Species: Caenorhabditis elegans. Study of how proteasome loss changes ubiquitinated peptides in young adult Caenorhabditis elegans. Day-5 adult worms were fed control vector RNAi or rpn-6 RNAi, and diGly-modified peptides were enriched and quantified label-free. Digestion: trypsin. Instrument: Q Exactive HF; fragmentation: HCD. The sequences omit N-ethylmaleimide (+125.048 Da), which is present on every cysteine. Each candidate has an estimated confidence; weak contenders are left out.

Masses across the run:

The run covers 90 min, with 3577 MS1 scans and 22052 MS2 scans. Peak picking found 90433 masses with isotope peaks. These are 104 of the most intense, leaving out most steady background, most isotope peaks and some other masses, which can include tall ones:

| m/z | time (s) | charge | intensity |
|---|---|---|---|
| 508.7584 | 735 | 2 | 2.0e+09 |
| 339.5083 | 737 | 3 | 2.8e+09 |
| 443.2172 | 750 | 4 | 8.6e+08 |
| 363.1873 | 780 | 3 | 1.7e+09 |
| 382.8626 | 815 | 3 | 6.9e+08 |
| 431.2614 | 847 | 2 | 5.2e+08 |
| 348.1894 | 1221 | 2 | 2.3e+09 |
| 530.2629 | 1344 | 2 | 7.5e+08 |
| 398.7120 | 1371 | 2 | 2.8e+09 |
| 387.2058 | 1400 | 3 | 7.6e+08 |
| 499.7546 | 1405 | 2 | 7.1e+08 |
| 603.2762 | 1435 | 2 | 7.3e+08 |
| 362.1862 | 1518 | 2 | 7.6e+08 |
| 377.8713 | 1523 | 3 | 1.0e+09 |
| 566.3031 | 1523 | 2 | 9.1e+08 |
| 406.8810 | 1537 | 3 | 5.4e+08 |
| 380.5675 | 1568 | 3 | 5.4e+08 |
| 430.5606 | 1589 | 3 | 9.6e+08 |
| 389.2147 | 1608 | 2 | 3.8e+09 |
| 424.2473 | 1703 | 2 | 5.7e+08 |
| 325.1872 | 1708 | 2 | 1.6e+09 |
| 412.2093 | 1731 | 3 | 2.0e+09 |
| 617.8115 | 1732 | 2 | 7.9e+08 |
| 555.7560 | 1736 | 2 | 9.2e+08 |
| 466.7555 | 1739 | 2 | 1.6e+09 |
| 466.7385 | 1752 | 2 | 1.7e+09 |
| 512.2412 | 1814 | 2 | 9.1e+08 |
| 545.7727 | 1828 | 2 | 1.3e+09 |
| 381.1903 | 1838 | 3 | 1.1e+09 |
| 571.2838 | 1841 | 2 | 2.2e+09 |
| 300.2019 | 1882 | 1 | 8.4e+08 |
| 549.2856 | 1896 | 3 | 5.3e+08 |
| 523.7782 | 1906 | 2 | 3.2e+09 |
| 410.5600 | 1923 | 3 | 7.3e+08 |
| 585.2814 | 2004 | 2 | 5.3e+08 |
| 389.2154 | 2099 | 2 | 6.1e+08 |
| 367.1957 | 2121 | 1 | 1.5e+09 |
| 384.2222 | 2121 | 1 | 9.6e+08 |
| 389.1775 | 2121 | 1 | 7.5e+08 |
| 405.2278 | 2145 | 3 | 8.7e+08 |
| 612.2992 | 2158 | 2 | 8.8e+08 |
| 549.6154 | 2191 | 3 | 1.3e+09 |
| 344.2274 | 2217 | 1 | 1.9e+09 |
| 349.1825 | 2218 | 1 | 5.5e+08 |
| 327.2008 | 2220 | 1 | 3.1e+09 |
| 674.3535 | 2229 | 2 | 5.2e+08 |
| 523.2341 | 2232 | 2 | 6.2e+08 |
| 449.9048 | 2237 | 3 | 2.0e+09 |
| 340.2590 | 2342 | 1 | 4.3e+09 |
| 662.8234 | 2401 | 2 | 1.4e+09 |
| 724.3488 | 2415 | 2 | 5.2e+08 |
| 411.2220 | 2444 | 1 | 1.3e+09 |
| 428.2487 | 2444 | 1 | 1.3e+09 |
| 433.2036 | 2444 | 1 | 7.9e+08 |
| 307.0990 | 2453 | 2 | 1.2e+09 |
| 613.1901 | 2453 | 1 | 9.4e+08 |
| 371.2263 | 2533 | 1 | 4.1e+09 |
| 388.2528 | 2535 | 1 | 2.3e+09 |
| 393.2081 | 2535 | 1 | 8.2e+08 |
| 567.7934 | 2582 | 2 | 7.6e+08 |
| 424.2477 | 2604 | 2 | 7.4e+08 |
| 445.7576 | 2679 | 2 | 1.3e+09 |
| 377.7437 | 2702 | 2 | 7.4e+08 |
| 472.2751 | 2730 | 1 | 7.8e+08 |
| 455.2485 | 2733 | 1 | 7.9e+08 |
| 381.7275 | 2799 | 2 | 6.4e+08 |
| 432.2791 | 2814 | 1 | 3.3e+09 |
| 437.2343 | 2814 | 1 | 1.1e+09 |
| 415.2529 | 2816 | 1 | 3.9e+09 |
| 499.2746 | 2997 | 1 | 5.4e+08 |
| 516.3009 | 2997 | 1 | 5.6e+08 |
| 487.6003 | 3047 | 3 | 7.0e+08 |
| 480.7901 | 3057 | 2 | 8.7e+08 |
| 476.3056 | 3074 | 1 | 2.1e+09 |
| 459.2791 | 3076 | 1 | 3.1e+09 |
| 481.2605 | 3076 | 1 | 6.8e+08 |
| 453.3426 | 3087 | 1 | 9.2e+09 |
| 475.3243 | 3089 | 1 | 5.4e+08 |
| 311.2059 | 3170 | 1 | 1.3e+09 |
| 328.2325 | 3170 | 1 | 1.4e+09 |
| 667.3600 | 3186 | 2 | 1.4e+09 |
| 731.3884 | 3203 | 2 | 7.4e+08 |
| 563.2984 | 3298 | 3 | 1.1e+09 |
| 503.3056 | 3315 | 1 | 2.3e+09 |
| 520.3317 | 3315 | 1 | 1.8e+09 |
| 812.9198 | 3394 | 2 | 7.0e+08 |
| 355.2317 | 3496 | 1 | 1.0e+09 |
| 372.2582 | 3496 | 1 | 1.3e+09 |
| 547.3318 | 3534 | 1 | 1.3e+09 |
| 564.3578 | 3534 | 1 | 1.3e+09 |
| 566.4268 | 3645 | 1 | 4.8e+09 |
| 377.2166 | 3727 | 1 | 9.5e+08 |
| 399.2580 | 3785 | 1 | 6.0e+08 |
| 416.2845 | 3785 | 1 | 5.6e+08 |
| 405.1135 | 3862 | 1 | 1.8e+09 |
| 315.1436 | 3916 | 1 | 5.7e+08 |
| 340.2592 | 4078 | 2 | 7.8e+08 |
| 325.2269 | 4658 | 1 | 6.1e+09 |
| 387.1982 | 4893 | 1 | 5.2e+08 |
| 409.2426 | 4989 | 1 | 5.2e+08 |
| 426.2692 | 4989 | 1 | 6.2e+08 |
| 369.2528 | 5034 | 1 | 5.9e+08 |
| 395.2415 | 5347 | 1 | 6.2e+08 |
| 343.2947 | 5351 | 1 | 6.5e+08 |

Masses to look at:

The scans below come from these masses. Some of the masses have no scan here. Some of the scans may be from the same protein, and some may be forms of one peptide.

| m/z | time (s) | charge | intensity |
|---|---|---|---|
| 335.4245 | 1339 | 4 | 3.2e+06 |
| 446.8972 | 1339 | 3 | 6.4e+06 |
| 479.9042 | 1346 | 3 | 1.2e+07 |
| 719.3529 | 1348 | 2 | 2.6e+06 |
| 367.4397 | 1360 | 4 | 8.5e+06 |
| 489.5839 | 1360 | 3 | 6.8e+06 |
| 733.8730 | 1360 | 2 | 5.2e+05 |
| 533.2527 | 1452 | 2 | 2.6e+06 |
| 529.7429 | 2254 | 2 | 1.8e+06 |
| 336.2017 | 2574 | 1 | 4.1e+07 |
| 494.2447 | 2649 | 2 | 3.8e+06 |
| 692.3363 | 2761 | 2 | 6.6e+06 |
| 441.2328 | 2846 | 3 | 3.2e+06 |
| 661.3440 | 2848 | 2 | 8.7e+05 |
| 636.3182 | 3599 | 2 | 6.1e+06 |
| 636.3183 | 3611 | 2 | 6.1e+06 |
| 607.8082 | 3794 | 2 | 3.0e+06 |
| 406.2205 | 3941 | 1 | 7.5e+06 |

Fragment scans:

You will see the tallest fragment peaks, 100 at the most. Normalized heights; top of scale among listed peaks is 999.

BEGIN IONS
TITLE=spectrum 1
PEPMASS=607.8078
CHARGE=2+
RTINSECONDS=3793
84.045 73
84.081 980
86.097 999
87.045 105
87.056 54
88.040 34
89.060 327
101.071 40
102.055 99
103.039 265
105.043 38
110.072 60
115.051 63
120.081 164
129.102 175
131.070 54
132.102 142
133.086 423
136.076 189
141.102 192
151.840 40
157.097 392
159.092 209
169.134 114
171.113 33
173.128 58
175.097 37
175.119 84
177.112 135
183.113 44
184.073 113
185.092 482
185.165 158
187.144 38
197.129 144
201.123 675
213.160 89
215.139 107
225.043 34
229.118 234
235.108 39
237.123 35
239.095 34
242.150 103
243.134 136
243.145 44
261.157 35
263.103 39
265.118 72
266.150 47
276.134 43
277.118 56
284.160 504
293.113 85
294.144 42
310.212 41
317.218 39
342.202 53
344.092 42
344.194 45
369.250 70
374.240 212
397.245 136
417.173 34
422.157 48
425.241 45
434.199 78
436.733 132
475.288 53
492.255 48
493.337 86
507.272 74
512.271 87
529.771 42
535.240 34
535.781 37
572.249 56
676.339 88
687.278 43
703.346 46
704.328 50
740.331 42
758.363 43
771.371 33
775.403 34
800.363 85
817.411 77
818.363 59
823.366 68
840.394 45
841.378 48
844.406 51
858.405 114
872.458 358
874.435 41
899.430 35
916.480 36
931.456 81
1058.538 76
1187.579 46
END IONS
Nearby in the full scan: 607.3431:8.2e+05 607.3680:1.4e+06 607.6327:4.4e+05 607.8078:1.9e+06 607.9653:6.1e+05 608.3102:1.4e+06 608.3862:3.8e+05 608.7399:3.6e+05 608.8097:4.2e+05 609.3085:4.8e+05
Peak identities: y_1 at 132.102, y_2 at 374.240, y_3 at 475.288, y_4 at 703.346, y_6 at 931.456, b_2 at 185.092, b_3 at 284.160, b_4 at 397.245, b_5 at 512.271, b_6 at 740.331, b_7 at 841.378, y_5-H2O at 800.363, b_3-H2O at 266.150, b_7-H2O at 823.366, a_2 at 157.097, a_4 at 369.250, internal-PVI at 310.212, internal-PVID at 425.241, internal-CTK(gg) at 572.249, internal-DCTK(gg) at 687.278, imm(L/I) at 86.097, imm(D) at 88.040
Leading candidate: SPVIDCTK(gg)L
Confidence in the match: confident, 99%
Protein: Large ribosomal subunit protein uL15 (rpl-27a, Q9BKU5)

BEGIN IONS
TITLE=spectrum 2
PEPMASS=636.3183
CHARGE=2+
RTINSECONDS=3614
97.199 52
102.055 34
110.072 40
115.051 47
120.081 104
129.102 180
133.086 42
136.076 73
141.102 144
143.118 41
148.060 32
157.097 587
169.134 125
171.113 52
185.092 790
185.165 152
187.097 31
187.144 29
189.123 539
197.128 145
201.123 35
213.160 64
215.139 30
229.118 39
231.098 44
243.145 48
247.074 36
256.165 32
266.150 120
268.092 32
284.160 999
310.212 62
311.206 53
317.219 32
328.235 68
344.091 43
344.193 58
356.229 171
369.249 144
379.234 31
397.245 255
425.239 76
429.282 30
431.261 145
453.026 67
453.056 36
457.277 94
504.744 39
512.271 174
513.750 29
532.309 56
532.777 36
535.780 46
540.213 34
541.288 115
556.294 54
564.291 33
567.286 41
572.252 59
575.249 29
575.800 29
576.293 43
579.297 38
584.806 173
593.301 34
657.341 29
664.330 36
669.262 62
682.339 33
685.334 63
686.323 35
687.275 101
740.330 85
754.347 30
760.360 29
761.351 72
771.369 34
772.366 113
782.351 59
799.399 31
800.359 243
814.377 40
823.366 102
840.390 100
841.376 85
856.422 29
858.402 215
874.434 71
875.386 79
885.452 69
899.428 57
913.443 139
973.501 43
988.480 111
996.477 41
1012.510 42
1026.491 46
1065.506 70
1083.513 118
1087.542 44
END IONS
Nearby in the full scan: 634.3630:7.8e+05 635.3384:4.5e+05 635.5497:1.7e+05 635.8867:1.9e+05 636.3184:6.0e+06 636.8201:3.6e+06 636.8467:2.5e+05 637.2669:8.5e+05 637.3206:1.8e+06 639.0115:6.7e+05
Compared with scan 1, the neutral mass is about 57.02 Da heavier. Shared peaks include scan 1's b_2, b_3, b_4, b_5, b_6 and b_7. Shifted by that mass: that scan's y_1 to 189.123 (y_2 here), y_2 to 431.261 (y_3 here), y_3 to 532.309 (y_4 here), y_4 to 760.360 (y_5 here), y_6 to 988.480 (y_7 here).
Peak identities: y_2 at 189.123, y_3 at 431.261, y_4 at 532.309, y_5 at 760.360, y_6 at 875.386, y_7 at 988.480, y_8 at 1087.542, b_2 at 185.092, b_3 at 284.160, b_4 at 397.245, b_5 at 512.271, b_6 at 740.330, b_7 at 841.376, b_8 at 1083.513, y_2-H2O at 171.113, b_3-H2O at 266.150, b_4-H2O at 379.234, b_7-H2O at 823.366, b_8-H2O at 1065.506, a_2 at 157.097, a_3 at 256.165, a_4 at 369.249, internal-PV-CO at 169.134, internal-VI-CO at 185.165, internal-PV at 197.128, internal-ID-CO at 201.123, internal-VI at 213.160, internal-ID at 229.118, internal-PVI at 310.212, internal-K(gg)L-CO at 328.235, internal-DC at 344.091, internal-TK(gg) at 344.193, internal-K(gg)L at 356.229, internal-PVID at 425.239, internal-TK(gg)L at 457.277, internal-CTK(gg) at 572.252, internal-CTK(gg)L at 685.334, internal-DCTK(gg) at 687.275, internal-PVIDCT at 754.347
Leading candidate: SPVIDCTK(gg)LG
Confidence in the match: confident, 99%
Protein: Large ribosomal subunit protein uL15 (rpl-27a, Q9BKU5)

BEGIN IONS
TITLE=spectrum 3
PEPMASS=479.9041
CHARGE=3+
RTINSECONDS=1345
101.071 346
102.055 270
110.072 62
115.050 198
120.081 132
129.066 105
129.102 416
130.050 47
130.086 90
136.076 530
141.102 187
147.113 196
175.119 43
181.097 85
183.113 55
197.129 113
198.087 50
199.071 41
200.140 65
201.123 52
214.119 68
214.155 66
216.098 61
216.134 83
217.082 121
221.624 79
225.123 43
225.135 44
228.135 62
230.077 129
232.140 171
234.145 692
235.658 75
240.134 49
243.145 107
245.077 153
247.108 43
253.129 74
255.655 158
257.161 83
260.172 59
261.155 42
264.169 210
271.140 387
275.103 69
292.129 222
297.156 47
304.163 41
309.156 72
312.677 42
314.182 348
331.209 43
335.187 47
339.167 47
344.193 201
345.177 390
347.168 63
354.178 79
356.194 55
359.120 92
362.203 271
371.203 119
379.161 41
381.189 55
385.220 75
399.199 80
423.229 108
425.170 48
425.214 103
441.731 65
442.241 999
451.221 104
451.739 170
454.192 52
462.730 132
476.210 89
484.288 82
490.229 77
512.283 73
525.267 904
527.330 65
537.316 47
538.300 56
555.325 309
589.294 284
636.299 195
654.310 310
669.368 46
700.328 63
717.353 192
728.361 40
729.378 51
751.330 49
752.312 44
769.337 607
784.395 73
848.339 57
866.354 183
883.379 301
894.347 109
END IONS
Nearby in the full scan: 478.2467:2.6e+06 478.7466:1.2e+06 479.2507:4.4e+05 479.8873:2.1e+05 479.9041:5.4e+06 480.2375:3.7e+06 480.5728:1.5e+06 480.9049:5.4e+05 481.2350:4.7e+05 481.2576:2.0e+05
Peak identities: y_1 at 147.113, y_2 at 234.145, y_3 at 362.203, y_4 at 525.267, y_5 at 654.310, y_6 at 769.337, y_7 at 883.379, b_2 at 314.182, b_3 at 442.241, b_3(2+) at 221.624, b_4 at 555.325, b_5 at 669.368, b_5(2+) at 335.187, b_6 at 784.395, y_1-H2O at 129.102, y_1-NH3 at 130.086, y_2-H2O at 216.134, y_3-H2O at 344.193, y_3-NH3 at 345.177, y_5-H2O at 636.299, y_6-H2O at 751.330, y_6-NH3 at 752.312, y_7-NH3 at 866.354, b_2-NH3 at 297.156, b_3-NH3 at 425.214, b_4-H2O at 537.316, b_4-NH3 at 538.300, a_4 at 527.330, internal-QS-H2O at 198.087, internal-IN-CO at 200.140, internal-QS at 216.098, internal-DE-CO at 217.082, internal-IN at 228.135, internal-ND at 230.077, internal-DE at 245.077, internal-YQ at 292.129, internal-QIN at 356.194, internal-NDE at 359.120, internal-K(gg)Q at 371.203, internal-YQS at 379.161, internal-K(gg)QI at 484.288, imm(Q) at 101.071, imm(E) at 102.055, imm(Y) at 136.076
Leading candidate: AK(gg)QINDEYQSK
Confidence in the match: confident, 99%
Protein: Lamin-1 (lmn-1, Q21443)

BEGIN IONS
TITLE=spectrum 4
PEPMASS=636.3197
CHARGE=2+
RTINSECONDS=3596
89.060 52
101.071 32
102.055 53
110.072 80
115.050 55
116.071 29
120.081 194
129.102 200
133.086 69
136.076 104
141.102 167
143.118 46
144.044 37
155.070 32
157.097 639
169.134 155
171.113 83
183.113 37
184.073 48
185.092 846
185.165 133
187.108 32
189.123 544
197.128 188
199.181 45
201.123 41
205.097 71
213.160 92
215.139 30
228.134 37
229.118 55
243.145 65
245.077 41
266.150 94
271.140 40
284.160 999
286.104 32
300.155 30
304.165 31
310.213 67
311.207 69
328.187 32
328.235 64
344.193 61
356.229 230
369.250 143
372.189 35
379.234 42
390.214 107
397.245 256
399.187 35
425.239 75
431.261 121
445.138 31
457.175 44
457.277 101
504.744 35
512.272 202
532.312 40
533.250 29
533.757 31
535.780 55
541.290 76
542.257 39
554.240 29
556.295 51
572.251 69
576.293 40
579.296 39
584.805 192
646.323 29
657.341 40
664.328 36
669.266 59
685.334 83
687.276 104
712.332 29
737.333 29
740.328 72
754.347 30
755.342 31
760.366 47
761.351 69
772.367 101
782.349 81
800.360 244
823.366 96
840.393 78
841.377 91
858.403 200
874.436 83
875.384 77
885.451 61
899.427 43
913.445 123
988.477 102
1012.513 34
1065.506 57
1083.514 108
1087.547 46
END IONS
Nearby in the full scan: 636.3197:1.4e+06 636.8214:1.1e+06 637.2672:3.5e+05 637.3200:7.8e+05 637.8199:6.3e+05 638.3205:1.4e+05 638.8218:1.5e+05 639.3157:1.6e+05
The same precursor as scan 2 and at about the same time. Recurring here: scan 2's b_7, b_8, y_2, y_3, y_4, y_5, y_7 and y_8.
Peak identities: y_2 at 189.123, y_3 at 431.261, y_4 at 532.312, y_5 at 760.366, y_7 at 988.477, y_8 at 1087.547, b_2 at 185.092, b_3 at 284.160, b_4 at 397.245, b_5 at 512.272, b_6 at 740.328, b_7 at 841.377, b_8 at 1083.514, b_8(2+) at 542.257, y_2-H2O at 171.113, b_3-H2O at 266.150, b_4-H2O at 379.234, b_7-H2O at 823.366, b_8-H2O at 1065.506, b_8-H2O(2+) at 533.250, a_2 at 157.097, a_4 at 369.250, a_6 at 712.332, internal-PV-CO at 169.134, internal-VI-CO at 185.165, internal-PV at 197.128, internal-ID-CO at 201.123, internal-VI at 213.160, internal-ID at 229.118, internal-PVI at 310.213, internal-VID at 328.187, internal-K(gg)L-CO at 328.235, internal-TK(gg) at 344.193, internal-K(gg)L at 356.229, internal-PVID at 425.239, internal-DCT at 445.138, internal-IDC at 457.175, internal-TK(gg)L at 457.277, internal-CTK(gg)-H2O at 554.240, internal-CTK(gg) at 572.251, internal-CTK(gg)L at 685.334, internal-DCTK(gg) at 687.276, internal-PVIDCT at 754.347, b_8-H2O(2+)+i at 533.757
Leading candidate: SPVIDCTK(gg)LG
Confidence in the match: confident, 99%
Protein: Large ribosomal subunit protein uL15 (rpl-27a, Q9BKU5)

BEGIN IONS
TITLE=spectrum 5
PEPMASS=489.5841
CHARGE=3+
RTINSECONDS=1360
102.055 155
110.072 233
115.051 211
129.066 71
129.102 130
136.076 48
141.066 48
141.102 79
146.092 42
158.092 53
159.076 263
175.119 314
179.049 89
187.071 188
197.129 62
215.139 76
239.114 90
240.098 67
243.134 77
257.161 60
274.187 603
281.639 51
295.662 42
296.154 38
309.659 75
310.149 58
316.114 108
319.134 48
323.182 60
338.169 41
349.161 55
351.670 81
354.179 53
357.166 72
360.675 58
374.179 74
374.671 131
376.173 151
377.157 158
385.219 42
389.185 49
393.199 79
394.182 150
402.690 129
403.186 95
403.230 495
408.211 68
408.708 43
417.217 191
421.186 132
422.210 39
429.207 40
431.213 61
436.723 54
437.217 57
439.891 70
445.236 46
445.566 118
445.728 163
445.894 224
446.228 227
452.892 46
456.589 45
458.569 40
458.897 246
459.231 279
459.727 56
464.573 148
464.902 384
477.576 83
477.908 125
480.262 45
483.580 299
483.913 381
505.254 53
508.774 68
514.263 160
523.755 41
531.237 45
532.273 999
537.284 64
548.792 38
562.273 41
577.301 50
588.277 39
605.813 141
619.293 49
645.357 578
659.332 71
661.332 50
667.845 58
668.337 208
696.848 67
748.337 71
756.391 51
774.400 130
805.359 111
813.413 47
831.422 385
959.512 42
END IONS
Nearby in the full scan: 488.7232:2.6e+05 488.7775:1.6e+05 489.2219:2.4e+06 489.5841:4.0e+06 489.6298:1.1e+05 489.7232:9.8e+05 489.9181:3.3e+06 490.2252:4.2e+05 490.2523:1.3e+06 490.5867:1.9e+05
Peak identities: y_1 at 175.119, y_2 at 274.187, y_3 at 403.230, y_4 at 532.273, y_5 at 645.357, y_5(2+) at 323.182, y_6 at 774.400, y_7 at 831.422, y_8(2+) at 537.284, y_9(2+) at 605.813, b_3 at 394.182, y_1-NH3 at 158.092, y_2-NH3 at 257.161, y_3-H2O at 385.219, y_4-H2O at 514.263, y_6-H2O at 756.391, y_7-H2O at 813.413, y_10-NH3(2+) at 661.332, b_2-H2O at 239.114, b_2-NH3 at 240.098, b_3-H2O at 376.173, b_3-NH3 at 377.157, b_4-NH3 at 619.293, b_4-H2O(2+) at 309.659, b_4-NH3(2+) at 310.149, b_5-H2O(2+) at 338.169, b_6-NH3 at 805.359, b_6-H2O(2+) at 402.690, b_6-NH3(2+) at 403.186, b_7-H2O(2+) at 459.231, b_7-NH3(2+) at 459.727, b_8-H2O(2+) at 523.755, b_9-H2O(2+) at 588.277, parent-H2O(3+) at 483.580, parent-NH3(3+) at 483.913, internal-GE-CO at 159.076, internal-GE at 187.071, internal-EL-CO at 215.139, internal-EL at 243.134, internal-K(gg)GE at 429.207, imm(E) at 102.055, imm(H) at 110.072
Leading candidate: QQHK(gg)GELEEVR
Confidence in the match: confident, 99%
Protein: Lamin-1 (lmn-1, Q21443)

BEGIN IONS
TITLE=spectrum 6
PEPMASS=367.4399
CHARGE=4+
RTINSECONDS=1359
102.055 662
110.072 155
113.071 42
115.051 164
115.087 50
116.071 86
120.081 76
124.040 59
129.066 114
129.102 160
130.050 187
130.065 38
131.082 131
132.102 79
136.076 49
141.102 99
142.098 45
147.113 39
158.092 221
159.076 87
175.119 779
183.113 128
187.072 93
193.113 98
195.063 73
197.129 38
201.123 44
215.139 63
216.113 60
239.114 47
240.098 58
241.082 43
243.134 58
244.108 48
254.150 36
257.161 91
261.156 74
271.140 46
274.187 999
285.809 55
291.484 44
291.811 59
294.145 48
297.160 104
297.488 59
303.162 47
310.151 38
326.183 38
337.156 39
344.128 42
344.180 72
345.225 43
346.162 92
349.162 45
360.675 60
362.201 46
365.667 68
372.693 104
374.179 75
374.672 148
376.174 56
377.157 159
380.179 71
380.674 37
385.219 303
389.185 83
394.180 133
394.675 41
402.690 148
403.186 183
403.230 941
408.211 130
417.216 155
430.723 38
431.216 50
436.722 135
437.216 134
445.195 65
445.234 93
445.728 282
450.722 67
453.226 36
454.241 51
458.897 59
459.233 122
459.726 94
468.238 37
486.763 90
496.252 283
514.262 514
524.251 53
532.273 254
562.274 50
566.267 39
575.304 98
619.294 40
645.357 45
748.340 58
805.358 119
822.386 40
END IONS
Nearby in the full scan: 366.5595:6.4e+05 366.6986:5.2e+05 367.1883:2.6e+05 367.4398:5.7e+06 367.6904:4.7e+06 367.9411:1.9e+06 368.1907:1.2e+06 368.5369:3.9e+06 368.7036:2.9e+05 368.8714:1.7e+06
Same neutral mass as scan 5, at another charge and at about the same time. Shared peaks include scan 5's b_3, y_1, y_2, y_3, y_4 and y_5.
Peak identities: y_1 at 175.119, y_2 at 274.187, y_3 at 403.230, y_4 at 532.273, y_5 at 645.357, b_3 at 394.180, b_6 at 822.386, b_7(2+) at 468.238, y_1-NH3 at 158.092, y_2-NH3 at 257.161, y_3-H2O at 385.219, y_3-H2O(2+) at 193.113, y_4-H2O at 514.262, b_2-H2O at 239.114, b_2-NH3 at 240.098, b_3-H2O at 376.174, b_3-NH3 at 377.157, b_4-NH3 at 619.294, b_4-NH3(2+) at 310.151, b_6-NH3 at 805.358, b_6-H2O(2+) at 402.690, b_6-NH3(2+) at 403.186, b_7-H2O(2+) at 459.233, b_7-NH3(2+) at 459.726, b_8-NH3(2+) at 524.251, internal-GE-CO at 159.076, internal-GE at 187.072, internal-EL-CO at 215.139, internal-EL at 243.134, internal-HK(gg)GE at 566.267, imm(E) at 102.055, imm(H) at 110.072
Leading candidate: QQHK(gg)GELEEVR
Confidence in the match: confident, 99%
Protein: Lamin-1 (lmn-1, Q21443)

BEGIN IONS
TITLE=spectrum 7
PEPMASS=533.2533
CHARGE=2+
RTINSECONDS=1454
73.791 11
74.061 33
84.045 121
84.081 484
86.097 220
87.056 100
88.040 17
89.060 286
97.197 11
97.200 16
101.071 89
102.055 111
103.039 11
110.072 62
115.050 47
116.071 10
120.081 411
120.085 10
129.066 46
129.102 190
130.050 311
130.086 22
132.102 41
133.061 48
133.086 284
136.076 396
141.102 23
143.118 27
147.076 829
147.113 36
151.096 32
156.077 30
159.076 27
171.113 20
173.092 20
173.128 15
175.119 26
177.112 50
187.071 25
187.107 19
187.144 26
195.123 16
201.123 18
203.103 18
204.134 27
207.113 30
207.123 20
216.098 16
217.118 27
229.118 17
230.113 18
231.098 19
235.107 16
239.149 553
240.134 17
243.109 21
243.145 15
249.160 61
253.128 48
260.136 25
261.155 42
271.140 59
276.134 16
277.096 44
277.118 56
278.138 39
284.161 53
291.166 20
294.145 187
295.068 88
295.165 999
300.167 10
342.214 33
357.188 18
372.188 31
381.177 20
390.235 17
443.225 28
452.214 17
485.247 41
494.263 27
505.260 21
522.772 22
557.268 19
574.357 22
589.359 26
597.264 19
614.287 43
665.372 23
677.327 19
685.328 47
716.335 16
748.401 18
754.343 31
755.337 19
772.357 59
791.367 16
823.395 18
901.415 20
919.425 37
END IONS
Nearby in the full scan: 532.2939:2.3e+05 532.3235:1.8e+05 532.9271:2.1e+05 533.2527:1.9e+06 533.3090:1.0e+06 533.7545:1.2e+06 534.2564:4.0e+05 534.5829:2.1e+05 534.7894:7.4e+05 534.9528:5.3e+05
Peak identities: y_1 at 147.076, y_2 at 294.145, y_3 at 381.177, y_4 at 452.214, y_6 at 823.395, b_2 at 129.066, b_3 at 243.109, b_4 at 485.247, b_5 at 614.287, b_6 at 685.328, b_7 at 772.357, b_8 at 919.425, y_1-NH3 at 130.050, y_2-H2O at 276.134, y_2-NH3 at 277.118, b_5-NH3 at 597.264, b_7-H2O at 754.343, b_7-NH3 at 755.337, b_8-H2O at 901.415, a_2 at 101.071, internal-K(gg)EA at 443.225, internal-NK(gg)EA at 557.268, imm(E-H2O) at 84.045, imm(N) at 87.056, imm(E) at 102.055, imm(F) at 120.081
Leading candidate: AGNK(gg)EASFQ
Confidence in the match: confident, 99%
Protein: Lamin-1 (lmn-1, Q21443)

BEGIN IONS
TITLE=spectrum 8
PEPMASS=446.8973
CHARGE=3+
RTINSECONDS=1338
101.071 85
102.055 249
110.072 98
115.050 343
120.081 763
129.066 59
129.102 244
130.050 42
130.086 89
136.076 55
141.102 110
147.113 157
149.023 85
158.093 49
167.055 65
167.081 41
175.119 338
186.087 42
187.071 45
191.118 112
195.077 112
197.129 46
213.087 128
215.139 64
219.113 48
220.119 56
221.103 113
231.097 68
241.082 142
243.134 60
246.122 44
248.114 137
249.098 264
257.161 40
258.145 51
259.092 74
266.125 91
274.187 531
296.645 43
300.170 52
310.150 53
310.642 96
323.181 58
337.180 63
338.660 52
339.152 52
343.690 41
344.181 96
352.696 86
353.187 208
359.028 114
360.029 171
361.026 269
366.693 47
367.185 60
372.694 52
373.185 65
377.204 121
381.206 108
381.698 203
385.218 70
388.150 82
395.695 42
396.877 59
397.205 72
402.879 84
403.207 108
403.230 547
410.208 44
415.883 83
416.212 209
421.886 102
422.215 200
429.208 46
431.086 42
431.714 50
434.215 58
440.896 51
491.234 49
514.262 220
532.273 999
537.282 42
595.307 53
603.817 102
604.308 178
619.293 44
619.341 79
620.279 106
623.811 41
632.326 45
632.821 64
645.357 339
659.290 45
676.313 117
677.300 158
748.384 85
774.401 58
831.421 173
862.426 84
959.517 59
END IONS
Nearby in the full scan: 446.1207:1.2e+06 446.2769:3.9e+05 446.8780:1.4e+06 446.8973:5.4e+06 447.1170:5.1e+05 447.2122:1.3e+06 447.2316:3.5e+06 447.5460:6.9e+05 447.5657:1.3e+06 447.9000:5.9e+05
Relative to scan 5, the neutral mass is about 128.06 Da lighter. Recurring here: scan 5's y_2, y_3, y_4, y_5, y_5(2+), y_6, y_7 and y_8(2+). Shifted by that mass: that scan's b_3 to 266.125 (b_2 here).
Peak identities: y_1 at 175.119, y_2 at 274.187, y_3 at 403.230, y_4 at 532.273, y_5 at 645.357, y_5(2+) at 323.181, y_6 at 774.401, y_7 at 831.421, y_7(2+) at 416.212, y_8(2+) at 537.282, b_2 at 266.125, y_1-NH3 at 158.093, y_2-NH3 at 257.161, y_3-H2O at 385.218, y_4-H2O at 514.262, b_2-H2O at 248.114, b_2-NH3 at 249.098, b_3-NH3 at 491.234, b_3-NH3(2+) at 246.122, b_5-H2O at 676.313, b_5-NH3 at 677.300, b_5-H2O(2+) at 338.660, b_5-NH3(2+) at 339.152, b_6-NH3(2+) at 395.695, a_1 at 101.071, parent-H2O(3+) at 440.896, internal-K(gg)GE at 429.208, imm(E) at 102.055, imm(H) at 110.072
Leading candidate: QHK(gg)GELEEVR
Confidence in the match: confident, 99%
Protein: Lamin-1 (lmn-1, Q21443)

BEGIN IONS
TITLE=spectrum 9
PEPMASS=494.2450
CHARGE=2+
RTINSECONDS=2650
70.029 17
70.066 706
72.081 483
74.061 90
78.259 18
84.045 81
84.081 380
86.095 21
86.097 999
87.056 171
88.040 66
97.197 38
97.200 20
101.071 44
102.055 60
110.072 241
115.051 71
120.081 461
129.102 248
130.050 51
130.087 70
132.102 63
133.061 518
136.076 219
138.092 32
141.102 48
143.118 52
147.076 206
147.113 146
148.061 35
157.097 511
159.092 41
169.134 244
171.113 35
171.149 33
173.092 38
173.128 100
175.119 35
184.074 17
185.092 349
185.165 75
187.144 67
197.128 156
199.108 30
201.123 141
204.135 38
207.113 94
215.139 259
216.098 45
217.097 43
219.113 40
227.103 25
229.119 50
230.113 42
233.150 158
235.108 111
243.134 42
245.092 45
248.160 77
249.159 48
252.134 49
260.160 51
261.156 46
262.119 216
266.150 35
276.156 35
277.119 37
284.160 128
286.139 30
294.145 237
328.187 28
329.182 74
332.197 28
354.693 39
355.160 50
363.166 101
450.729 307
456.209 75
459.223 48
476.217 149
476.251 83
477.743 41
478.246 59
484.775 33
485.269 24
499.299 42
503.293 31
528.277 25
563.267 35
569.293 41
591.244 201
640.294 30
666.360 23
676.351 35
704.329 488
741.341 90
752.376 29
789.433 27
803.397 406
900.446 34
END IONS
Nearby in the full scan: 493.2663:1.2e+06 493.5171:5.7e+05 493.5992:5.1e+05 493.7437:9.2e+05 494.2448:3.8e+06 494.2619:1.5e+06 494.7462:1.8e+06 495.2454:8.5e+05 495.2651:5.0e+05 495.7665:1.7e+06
Against scan 1, this peptide measures about 227.13 Da lighter. Shared peaks include scan 1's b_2 and b_3. Shifted by that mass: scan 1's y_2 to 147.113 (y_1 here), y_3 to 248.160 (y_2 here), y_4 to 476.217 (y_3 here), y_6 to 704.329 (y_5 here).
Peak identities: y_1 at 147.113, y_2 at 248.160, y_3 at 476.217, y_4 at 591.244, y_5 at 704.329, y_6 at 803.397, y_7 at 900.446, y_7(2+) at 450.729, b_2 at 185.092, b_3 at 284.160, y_1-H2O at 129.102, y_1-NH3 at 130.087, b_3-H2O at 266.150, a_2 at 157.097, internal-PV-CO at 169.134, internal-PV at 197.128, internal-ID-CO at 201.123, internal-ID at 229.119, internal-VID at 328.187, imm(P) at 70.066, imm(V) at 72.081, imm(T) at 74.061, imm(K-NH3) at 84.081, imm(L/I) at 86.097, imm(D) at 88.040
Leading candidate: SPVIDCTK
Confidence in the match: confident, 99%
Protein: Large ribosomal subunit protein uL15 (rpl-27a, Q9BKU5)

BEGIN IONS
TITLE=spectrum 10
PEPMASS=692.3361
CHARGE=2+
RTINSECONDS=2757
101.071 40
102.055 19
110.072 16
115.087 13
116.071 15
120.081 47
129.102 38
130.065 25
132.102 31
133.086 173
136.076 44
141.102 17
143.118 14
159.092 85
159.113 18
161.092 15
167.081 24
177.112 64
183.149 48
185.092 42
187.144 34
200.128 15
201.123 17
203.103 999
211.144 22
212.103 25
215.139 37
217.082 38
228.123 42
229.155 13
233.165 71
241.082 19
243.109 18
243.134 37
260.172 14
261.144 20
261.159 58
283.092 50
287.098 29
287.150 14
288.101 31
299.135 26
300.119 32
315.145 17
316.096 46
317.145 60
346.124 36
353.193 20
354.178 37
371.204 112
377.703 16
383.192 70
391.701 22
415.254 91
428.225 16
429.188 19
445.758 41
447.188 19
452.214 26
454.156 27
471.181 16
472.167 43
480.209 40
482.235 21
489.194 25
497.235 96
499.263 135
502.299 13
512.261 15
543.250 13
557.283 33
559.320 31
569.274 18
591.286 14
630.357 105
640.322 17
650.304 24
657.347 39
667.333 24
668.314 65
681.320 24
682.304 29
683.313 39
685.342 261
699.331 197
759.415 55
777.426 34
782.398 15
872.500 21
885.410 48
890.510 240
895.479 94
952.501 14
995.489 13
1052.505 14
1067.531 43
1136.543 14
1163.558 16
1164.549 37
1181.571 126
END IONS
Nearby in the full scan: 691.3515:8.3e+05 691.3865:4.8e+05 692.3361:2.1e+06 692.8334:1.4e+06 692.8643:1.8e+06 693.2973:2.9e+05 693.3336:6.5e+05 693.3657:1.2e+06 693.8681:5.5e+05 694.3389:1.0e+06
Peak identities: y_2 at 203.103, y_3 at 317.145, y_5 at 489.194, y_7 at 699.331, y_8 at 885.410, b_2 at 371.204, b_3 at 499.263, b_4 at 685.342, b_5 at 782.398, b_5(2+) at 391.701, b_6 at 895.479, b_7 at 952.501, b_8 at 1067.531, b_9 at 1181.571, b_9(2+) at 591.286, y_2-H2O at 185.092, y_3-H2O at 299.135, y_3-NH3 at 300.119, y_5-H2O at 471.181, y_5-NH3 at 472.167, y_7-H2O at 681.320, y_7-NH3 at 682.304, b_2-H2O at 353.193, b_2-NH3 at 354.178, b_3-NH3 at 482.235, b_4-H2O at 667.333, b_4-NH3 at 668.314, b_5-NH3(2+) at 383.192, b_9-H2O at 1163.558, b_9-NH3 at 1164.549, a_4 at 657.347, internal-PI-CO at 183.149, internal-PI at 211.144, internal-NP at 212.103, internal-GDN at 287.098, internal-QW-CO at 287.150, internal-QW at 315.145, internal-PIGDN at 497.235, imm(Q) at 101.071, imm(W) at 159.092
Leading candidate: K(gg)QQWPIGDNPS
Confidence in the match: confident, 99%
Protein: Lamin-1 (lmn-1, Q21443)

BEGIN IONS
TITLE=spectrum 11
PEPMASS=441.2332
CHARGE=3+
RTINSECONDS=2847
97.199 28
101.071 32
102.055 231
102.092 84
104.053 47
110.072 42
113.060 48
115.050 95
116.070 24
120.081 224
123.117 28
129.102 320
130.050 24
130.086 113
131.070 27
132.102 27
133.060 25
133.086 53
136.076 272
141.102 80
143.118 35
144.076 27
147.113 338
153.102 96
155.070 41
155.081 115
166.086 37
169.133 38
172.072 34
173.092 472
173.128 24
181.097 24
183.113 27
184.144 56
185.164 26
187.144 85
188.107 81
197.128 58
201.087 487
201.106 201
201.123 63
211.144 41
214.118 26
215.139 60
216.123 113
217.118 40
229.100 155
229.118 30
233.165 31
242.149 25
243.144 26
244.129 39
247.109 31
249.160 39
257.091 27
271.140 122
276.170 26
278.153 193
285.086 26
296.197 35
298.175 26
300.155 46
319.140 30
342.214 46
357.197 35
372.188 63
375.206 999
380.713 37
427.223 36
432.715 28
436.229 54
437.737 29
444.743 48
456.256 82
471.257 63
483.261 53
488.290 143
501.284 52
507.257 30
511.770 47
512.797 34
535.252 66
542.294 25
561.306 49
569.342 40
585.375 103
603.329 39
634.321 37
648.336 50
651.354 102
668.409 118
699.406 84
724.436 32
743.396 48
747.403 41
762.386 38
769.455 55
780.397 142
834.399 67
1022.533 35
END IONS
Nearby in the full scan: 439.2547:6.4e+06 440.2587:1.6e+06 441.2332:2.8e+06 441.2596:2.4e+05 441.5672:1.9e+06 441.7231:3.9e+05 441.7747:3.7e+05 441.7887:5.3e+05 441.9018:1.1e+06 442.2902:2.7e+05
Peak identities: y_1 at 147.113, y_2 at 278.153, y_3 at 375.206, y_3(2+) at 188.107, y_4 at 488.290, y_5 at 651.354, y_6 at 780.397, y_7 at 1022.533, y_7(2+) at 511.770, y_8(2+) at 561.306, b_2 at 201.087, b_3 at 300.155, b_4 at 542.294, b_6 at 834.399, y_1-H2O at 129.102, y_1-NH3 at 130.086, y_3-H2O at 357.197, y_5-NH3 at 634.321, y_6-H2O at 762.386, a_2 at 173.092, internal-PM-CO at 201.106, internal-EV-CO at 201.123, internal-LP at 211.144, internal-PM at 229.100, internal-EV at 229.118, internal-VK(gg) at 342.214, internal-K(gg)E at 372.188, internal-EVK(gg) at 471.257, internal-K(gg)EY at 535.252, internal-K(gg)EYL at 648.336, imm(E) at 102.055, imm(M) at 104.053, imm(Y) at 136.076
Leading candidate: AEVK(gg)EYLPMK
Confidence in the match: confident, 99%
Protein: RING-type E3 ubiquitin transferase (rnf-126, Q9N3D1)

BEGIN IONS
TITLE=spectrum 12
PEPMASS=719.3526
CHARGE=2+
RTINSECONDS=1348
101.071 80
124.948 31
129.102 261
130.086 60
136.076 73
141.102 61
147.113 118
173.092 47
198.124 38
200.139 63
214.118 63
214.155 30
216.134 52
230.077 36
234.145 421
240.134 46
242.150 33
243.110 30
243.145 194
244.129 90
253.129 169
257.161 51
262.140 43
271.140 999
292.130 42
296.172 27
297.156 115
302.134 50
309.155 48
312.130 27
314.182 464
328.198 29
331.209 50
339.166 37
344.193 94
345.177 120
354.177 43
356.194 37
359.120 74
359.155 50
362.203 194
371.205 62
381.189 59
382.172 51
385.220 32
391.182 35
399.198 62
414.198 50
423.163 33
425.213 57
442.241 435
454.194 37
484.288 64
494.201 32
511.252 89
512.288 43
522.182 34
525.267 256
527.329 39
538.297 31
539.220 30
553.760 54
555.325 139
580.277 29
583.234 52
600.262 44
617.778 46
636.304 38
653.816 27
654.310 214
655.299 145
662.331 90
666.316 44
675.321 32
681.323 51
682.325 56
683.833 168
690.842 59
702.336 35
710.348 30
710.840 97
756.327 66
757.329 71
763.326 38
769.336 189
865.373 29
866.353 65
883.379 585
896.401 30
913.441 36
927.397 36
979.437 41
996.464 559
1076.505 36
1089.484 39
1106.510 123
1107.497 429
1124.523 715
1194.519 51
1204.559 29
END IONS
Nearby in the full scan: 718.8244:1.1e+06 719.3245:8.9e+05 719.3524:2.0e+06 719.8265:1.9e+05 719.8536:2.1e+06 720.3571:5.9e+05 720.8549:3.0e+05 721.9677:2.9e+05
Same neutral mass as scan 3, at another charge and at about the same time. Recurring here: that scan's b_4, y_1, y_2, y_3, y_4, y_5, y_6 and y_7.
Peak identities: y_1 at 147.113, y_2 at 234.145, y_3 at 362.203, y_4 at 525.267, y_5 at 654.310, y_6 at 769.336, y_7 at 883.379, y_8 at 996.464, y_9 at 1124.523, y_10(2+) at 683.833, b_2 at 314.182, b_3 at 442.241, b_4 at 555.325, b_7 at 913.441, b_8 at 1076.505, b_9 at 1204.559, y_1-H2O at 129.102, y_1-NH3 at 130.086, y_2-H2O at 216.134, y_3-H2O at 344.193, y_3-NH3 at 345.177, y_5-H2O at 636.304, y_7-H2O at 865.373, y_7-NH3 at 866.353, y_8-NH3 at 979.437, y_9-H2O at 1106.510, y_9-NH3 at 1107.497, y_9-H2O(2+) at 553.760, y_10-NH3(2+) at 675.321, b_2-H2O at 296.172, b_2-NH3 at 297.156, b_3-NH3 at 425.213, b_4-NH3 at 538.297, a_4 at 527.329, parent-H2O(2+) at 710.348, parent-NH3(2+) at 710.840, internal-QI-CO at 214.155, internal-ND at 230.077, internal-QI at 242.150, internal-YQ at 292.130, internal-QIN at 356.194, internal-NDE at 359.120, internal-K(gg)Q at 371.205, internal-K(gg)QI at 484.288, internal-NDEY at 522.182, imm(Q) at 101.071, imm(Y) at 136.076
Leading candidate: AK(gg)QINDEYQSK
Confidence in the match: confident, 99%
Protein: Lamin-1 (lmn-1, Q21443)

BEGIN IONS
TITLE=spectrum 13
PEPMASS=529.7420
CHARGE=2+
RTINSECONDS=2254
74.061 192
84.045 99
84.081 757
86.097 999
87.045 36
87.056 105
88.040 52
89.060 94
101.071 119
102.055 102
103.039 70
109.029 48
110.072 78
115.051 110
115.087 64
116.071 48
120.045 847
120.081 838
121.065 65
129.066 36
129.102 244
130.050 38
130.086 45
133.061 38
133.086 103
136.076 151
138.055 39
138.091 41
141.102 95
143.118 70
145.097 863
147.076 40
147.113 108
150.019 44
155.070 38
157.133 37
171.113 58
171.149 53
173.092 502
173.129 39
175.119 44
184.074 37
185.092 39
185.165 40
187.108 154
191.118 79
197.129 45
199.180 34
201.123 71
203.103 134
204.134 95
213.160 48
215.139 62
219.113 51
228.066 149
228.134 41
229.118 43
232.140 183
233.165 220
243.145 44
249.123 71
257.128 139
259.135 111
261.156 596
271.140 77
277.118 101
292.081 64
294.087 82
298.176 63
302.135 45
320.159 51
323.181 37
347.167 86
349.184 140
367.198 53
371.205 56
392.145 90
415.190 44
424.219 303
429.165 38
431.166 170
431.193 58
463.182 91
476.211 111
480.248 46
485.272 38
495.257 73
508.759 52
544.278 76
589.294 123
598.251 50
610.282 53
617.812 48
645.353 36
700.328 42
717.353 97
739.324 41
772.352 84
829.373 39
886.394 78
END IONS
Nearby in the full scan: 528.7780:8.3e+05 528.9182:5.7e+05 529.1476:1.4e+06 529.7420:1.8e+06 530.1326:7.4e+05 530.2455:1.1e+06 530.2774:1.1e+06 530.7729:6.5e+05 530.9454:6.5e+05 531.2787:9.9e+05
Peak identities: y_1 at 133.061, y_2 at 261.156, y_3 at 424.219, y_4 at 495.257, y_5 at 610.282, y_6 at 739.324, y_7 at 886.394, b_2 at 173.092, b_3 at 320.159, y_1-H2O at 115.051, y_2-H2O at 243.145, b_4-H2O at 431.193, a_1 at 74.061, a_2 at 145.097, internal-FED at 392.145, internal-AFED at 463.182, imm(E-H2O) at 84.045, imm(K-NH3) at 84.081, imm(N) at 87.056, imm(D) at 88.040, imm(E) at 102.055, imm(F) at 120.081, imm(Y) at 136.076
Leading candidate: TAFEDAYKN
Confidence in the match: confident, 99%
Protein: Lamin-1 (lmn-1, Q21443)

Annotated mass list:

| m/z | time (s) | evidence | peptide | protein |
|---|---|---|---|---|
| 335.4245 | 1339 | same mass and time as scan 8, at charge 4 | QHK(gg)GELEEVR | lmn-1 |
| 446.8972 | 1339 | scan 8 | QHK(gg)GELEEVR | lmn-1 |
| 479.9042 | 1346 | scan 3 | AK(gg)QINDEYQSK | lmn-1 |
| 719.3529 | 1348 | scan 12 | AK(gg)QINDEYQSK | lmn-1 |
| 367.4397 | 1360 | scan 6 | QQHK(gg)GELEEVR | lmn-1 |
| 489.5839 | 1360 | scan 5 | QQHK(gg)GELEEVR | lmn-1 |
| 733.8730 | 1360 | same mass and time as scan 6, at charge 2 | QQHK(gg)GELEEVR | lmn-1 |
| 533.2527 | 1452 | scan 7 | AGNK(gg)EASFQ | lmn-1 |
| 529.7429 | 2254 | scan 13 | TAFEDAYKN | lmn-1 |
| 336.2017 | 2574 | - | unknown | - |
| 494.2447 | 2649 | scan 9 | SPVIDCTK | rpl-27a |
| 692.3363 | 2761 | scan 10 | K(gg)QQWPIGDNPS | lmn-1 |
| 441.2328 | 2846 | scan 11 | AEVK(gg)EYLPMK | rnf-126 |
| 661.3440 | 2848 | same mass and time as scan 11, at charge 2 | AEVK(gg)EYLPMK | rnf-126 |
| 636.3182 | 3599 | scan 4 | SPVIDCTK(gg)LG | rpl-27a |
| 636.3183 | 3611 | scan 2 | SPVIDCTK(gg)LG | rpl-27a |
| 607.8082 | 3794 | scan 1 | SPVIDCTK(gg)L | rpl-27a |
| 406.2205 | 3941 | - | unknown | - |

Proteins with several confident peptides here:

- Scans 1, 2, 4 and 9: 3 peptides of Large ribosomal subunit protein uL15 (rpl-27a, Q9BKU5). These scans cover residues 95-104 of its 145 residues.
- Scans 3, 5, 6, 7, 8, 10, 12 and 13: 6 peptides of Lamin-1 (lmn-1, Q21443). These scans cover residues 223-233, 244-254, 275-283, 480-488 and 522-532 of its 566 residues.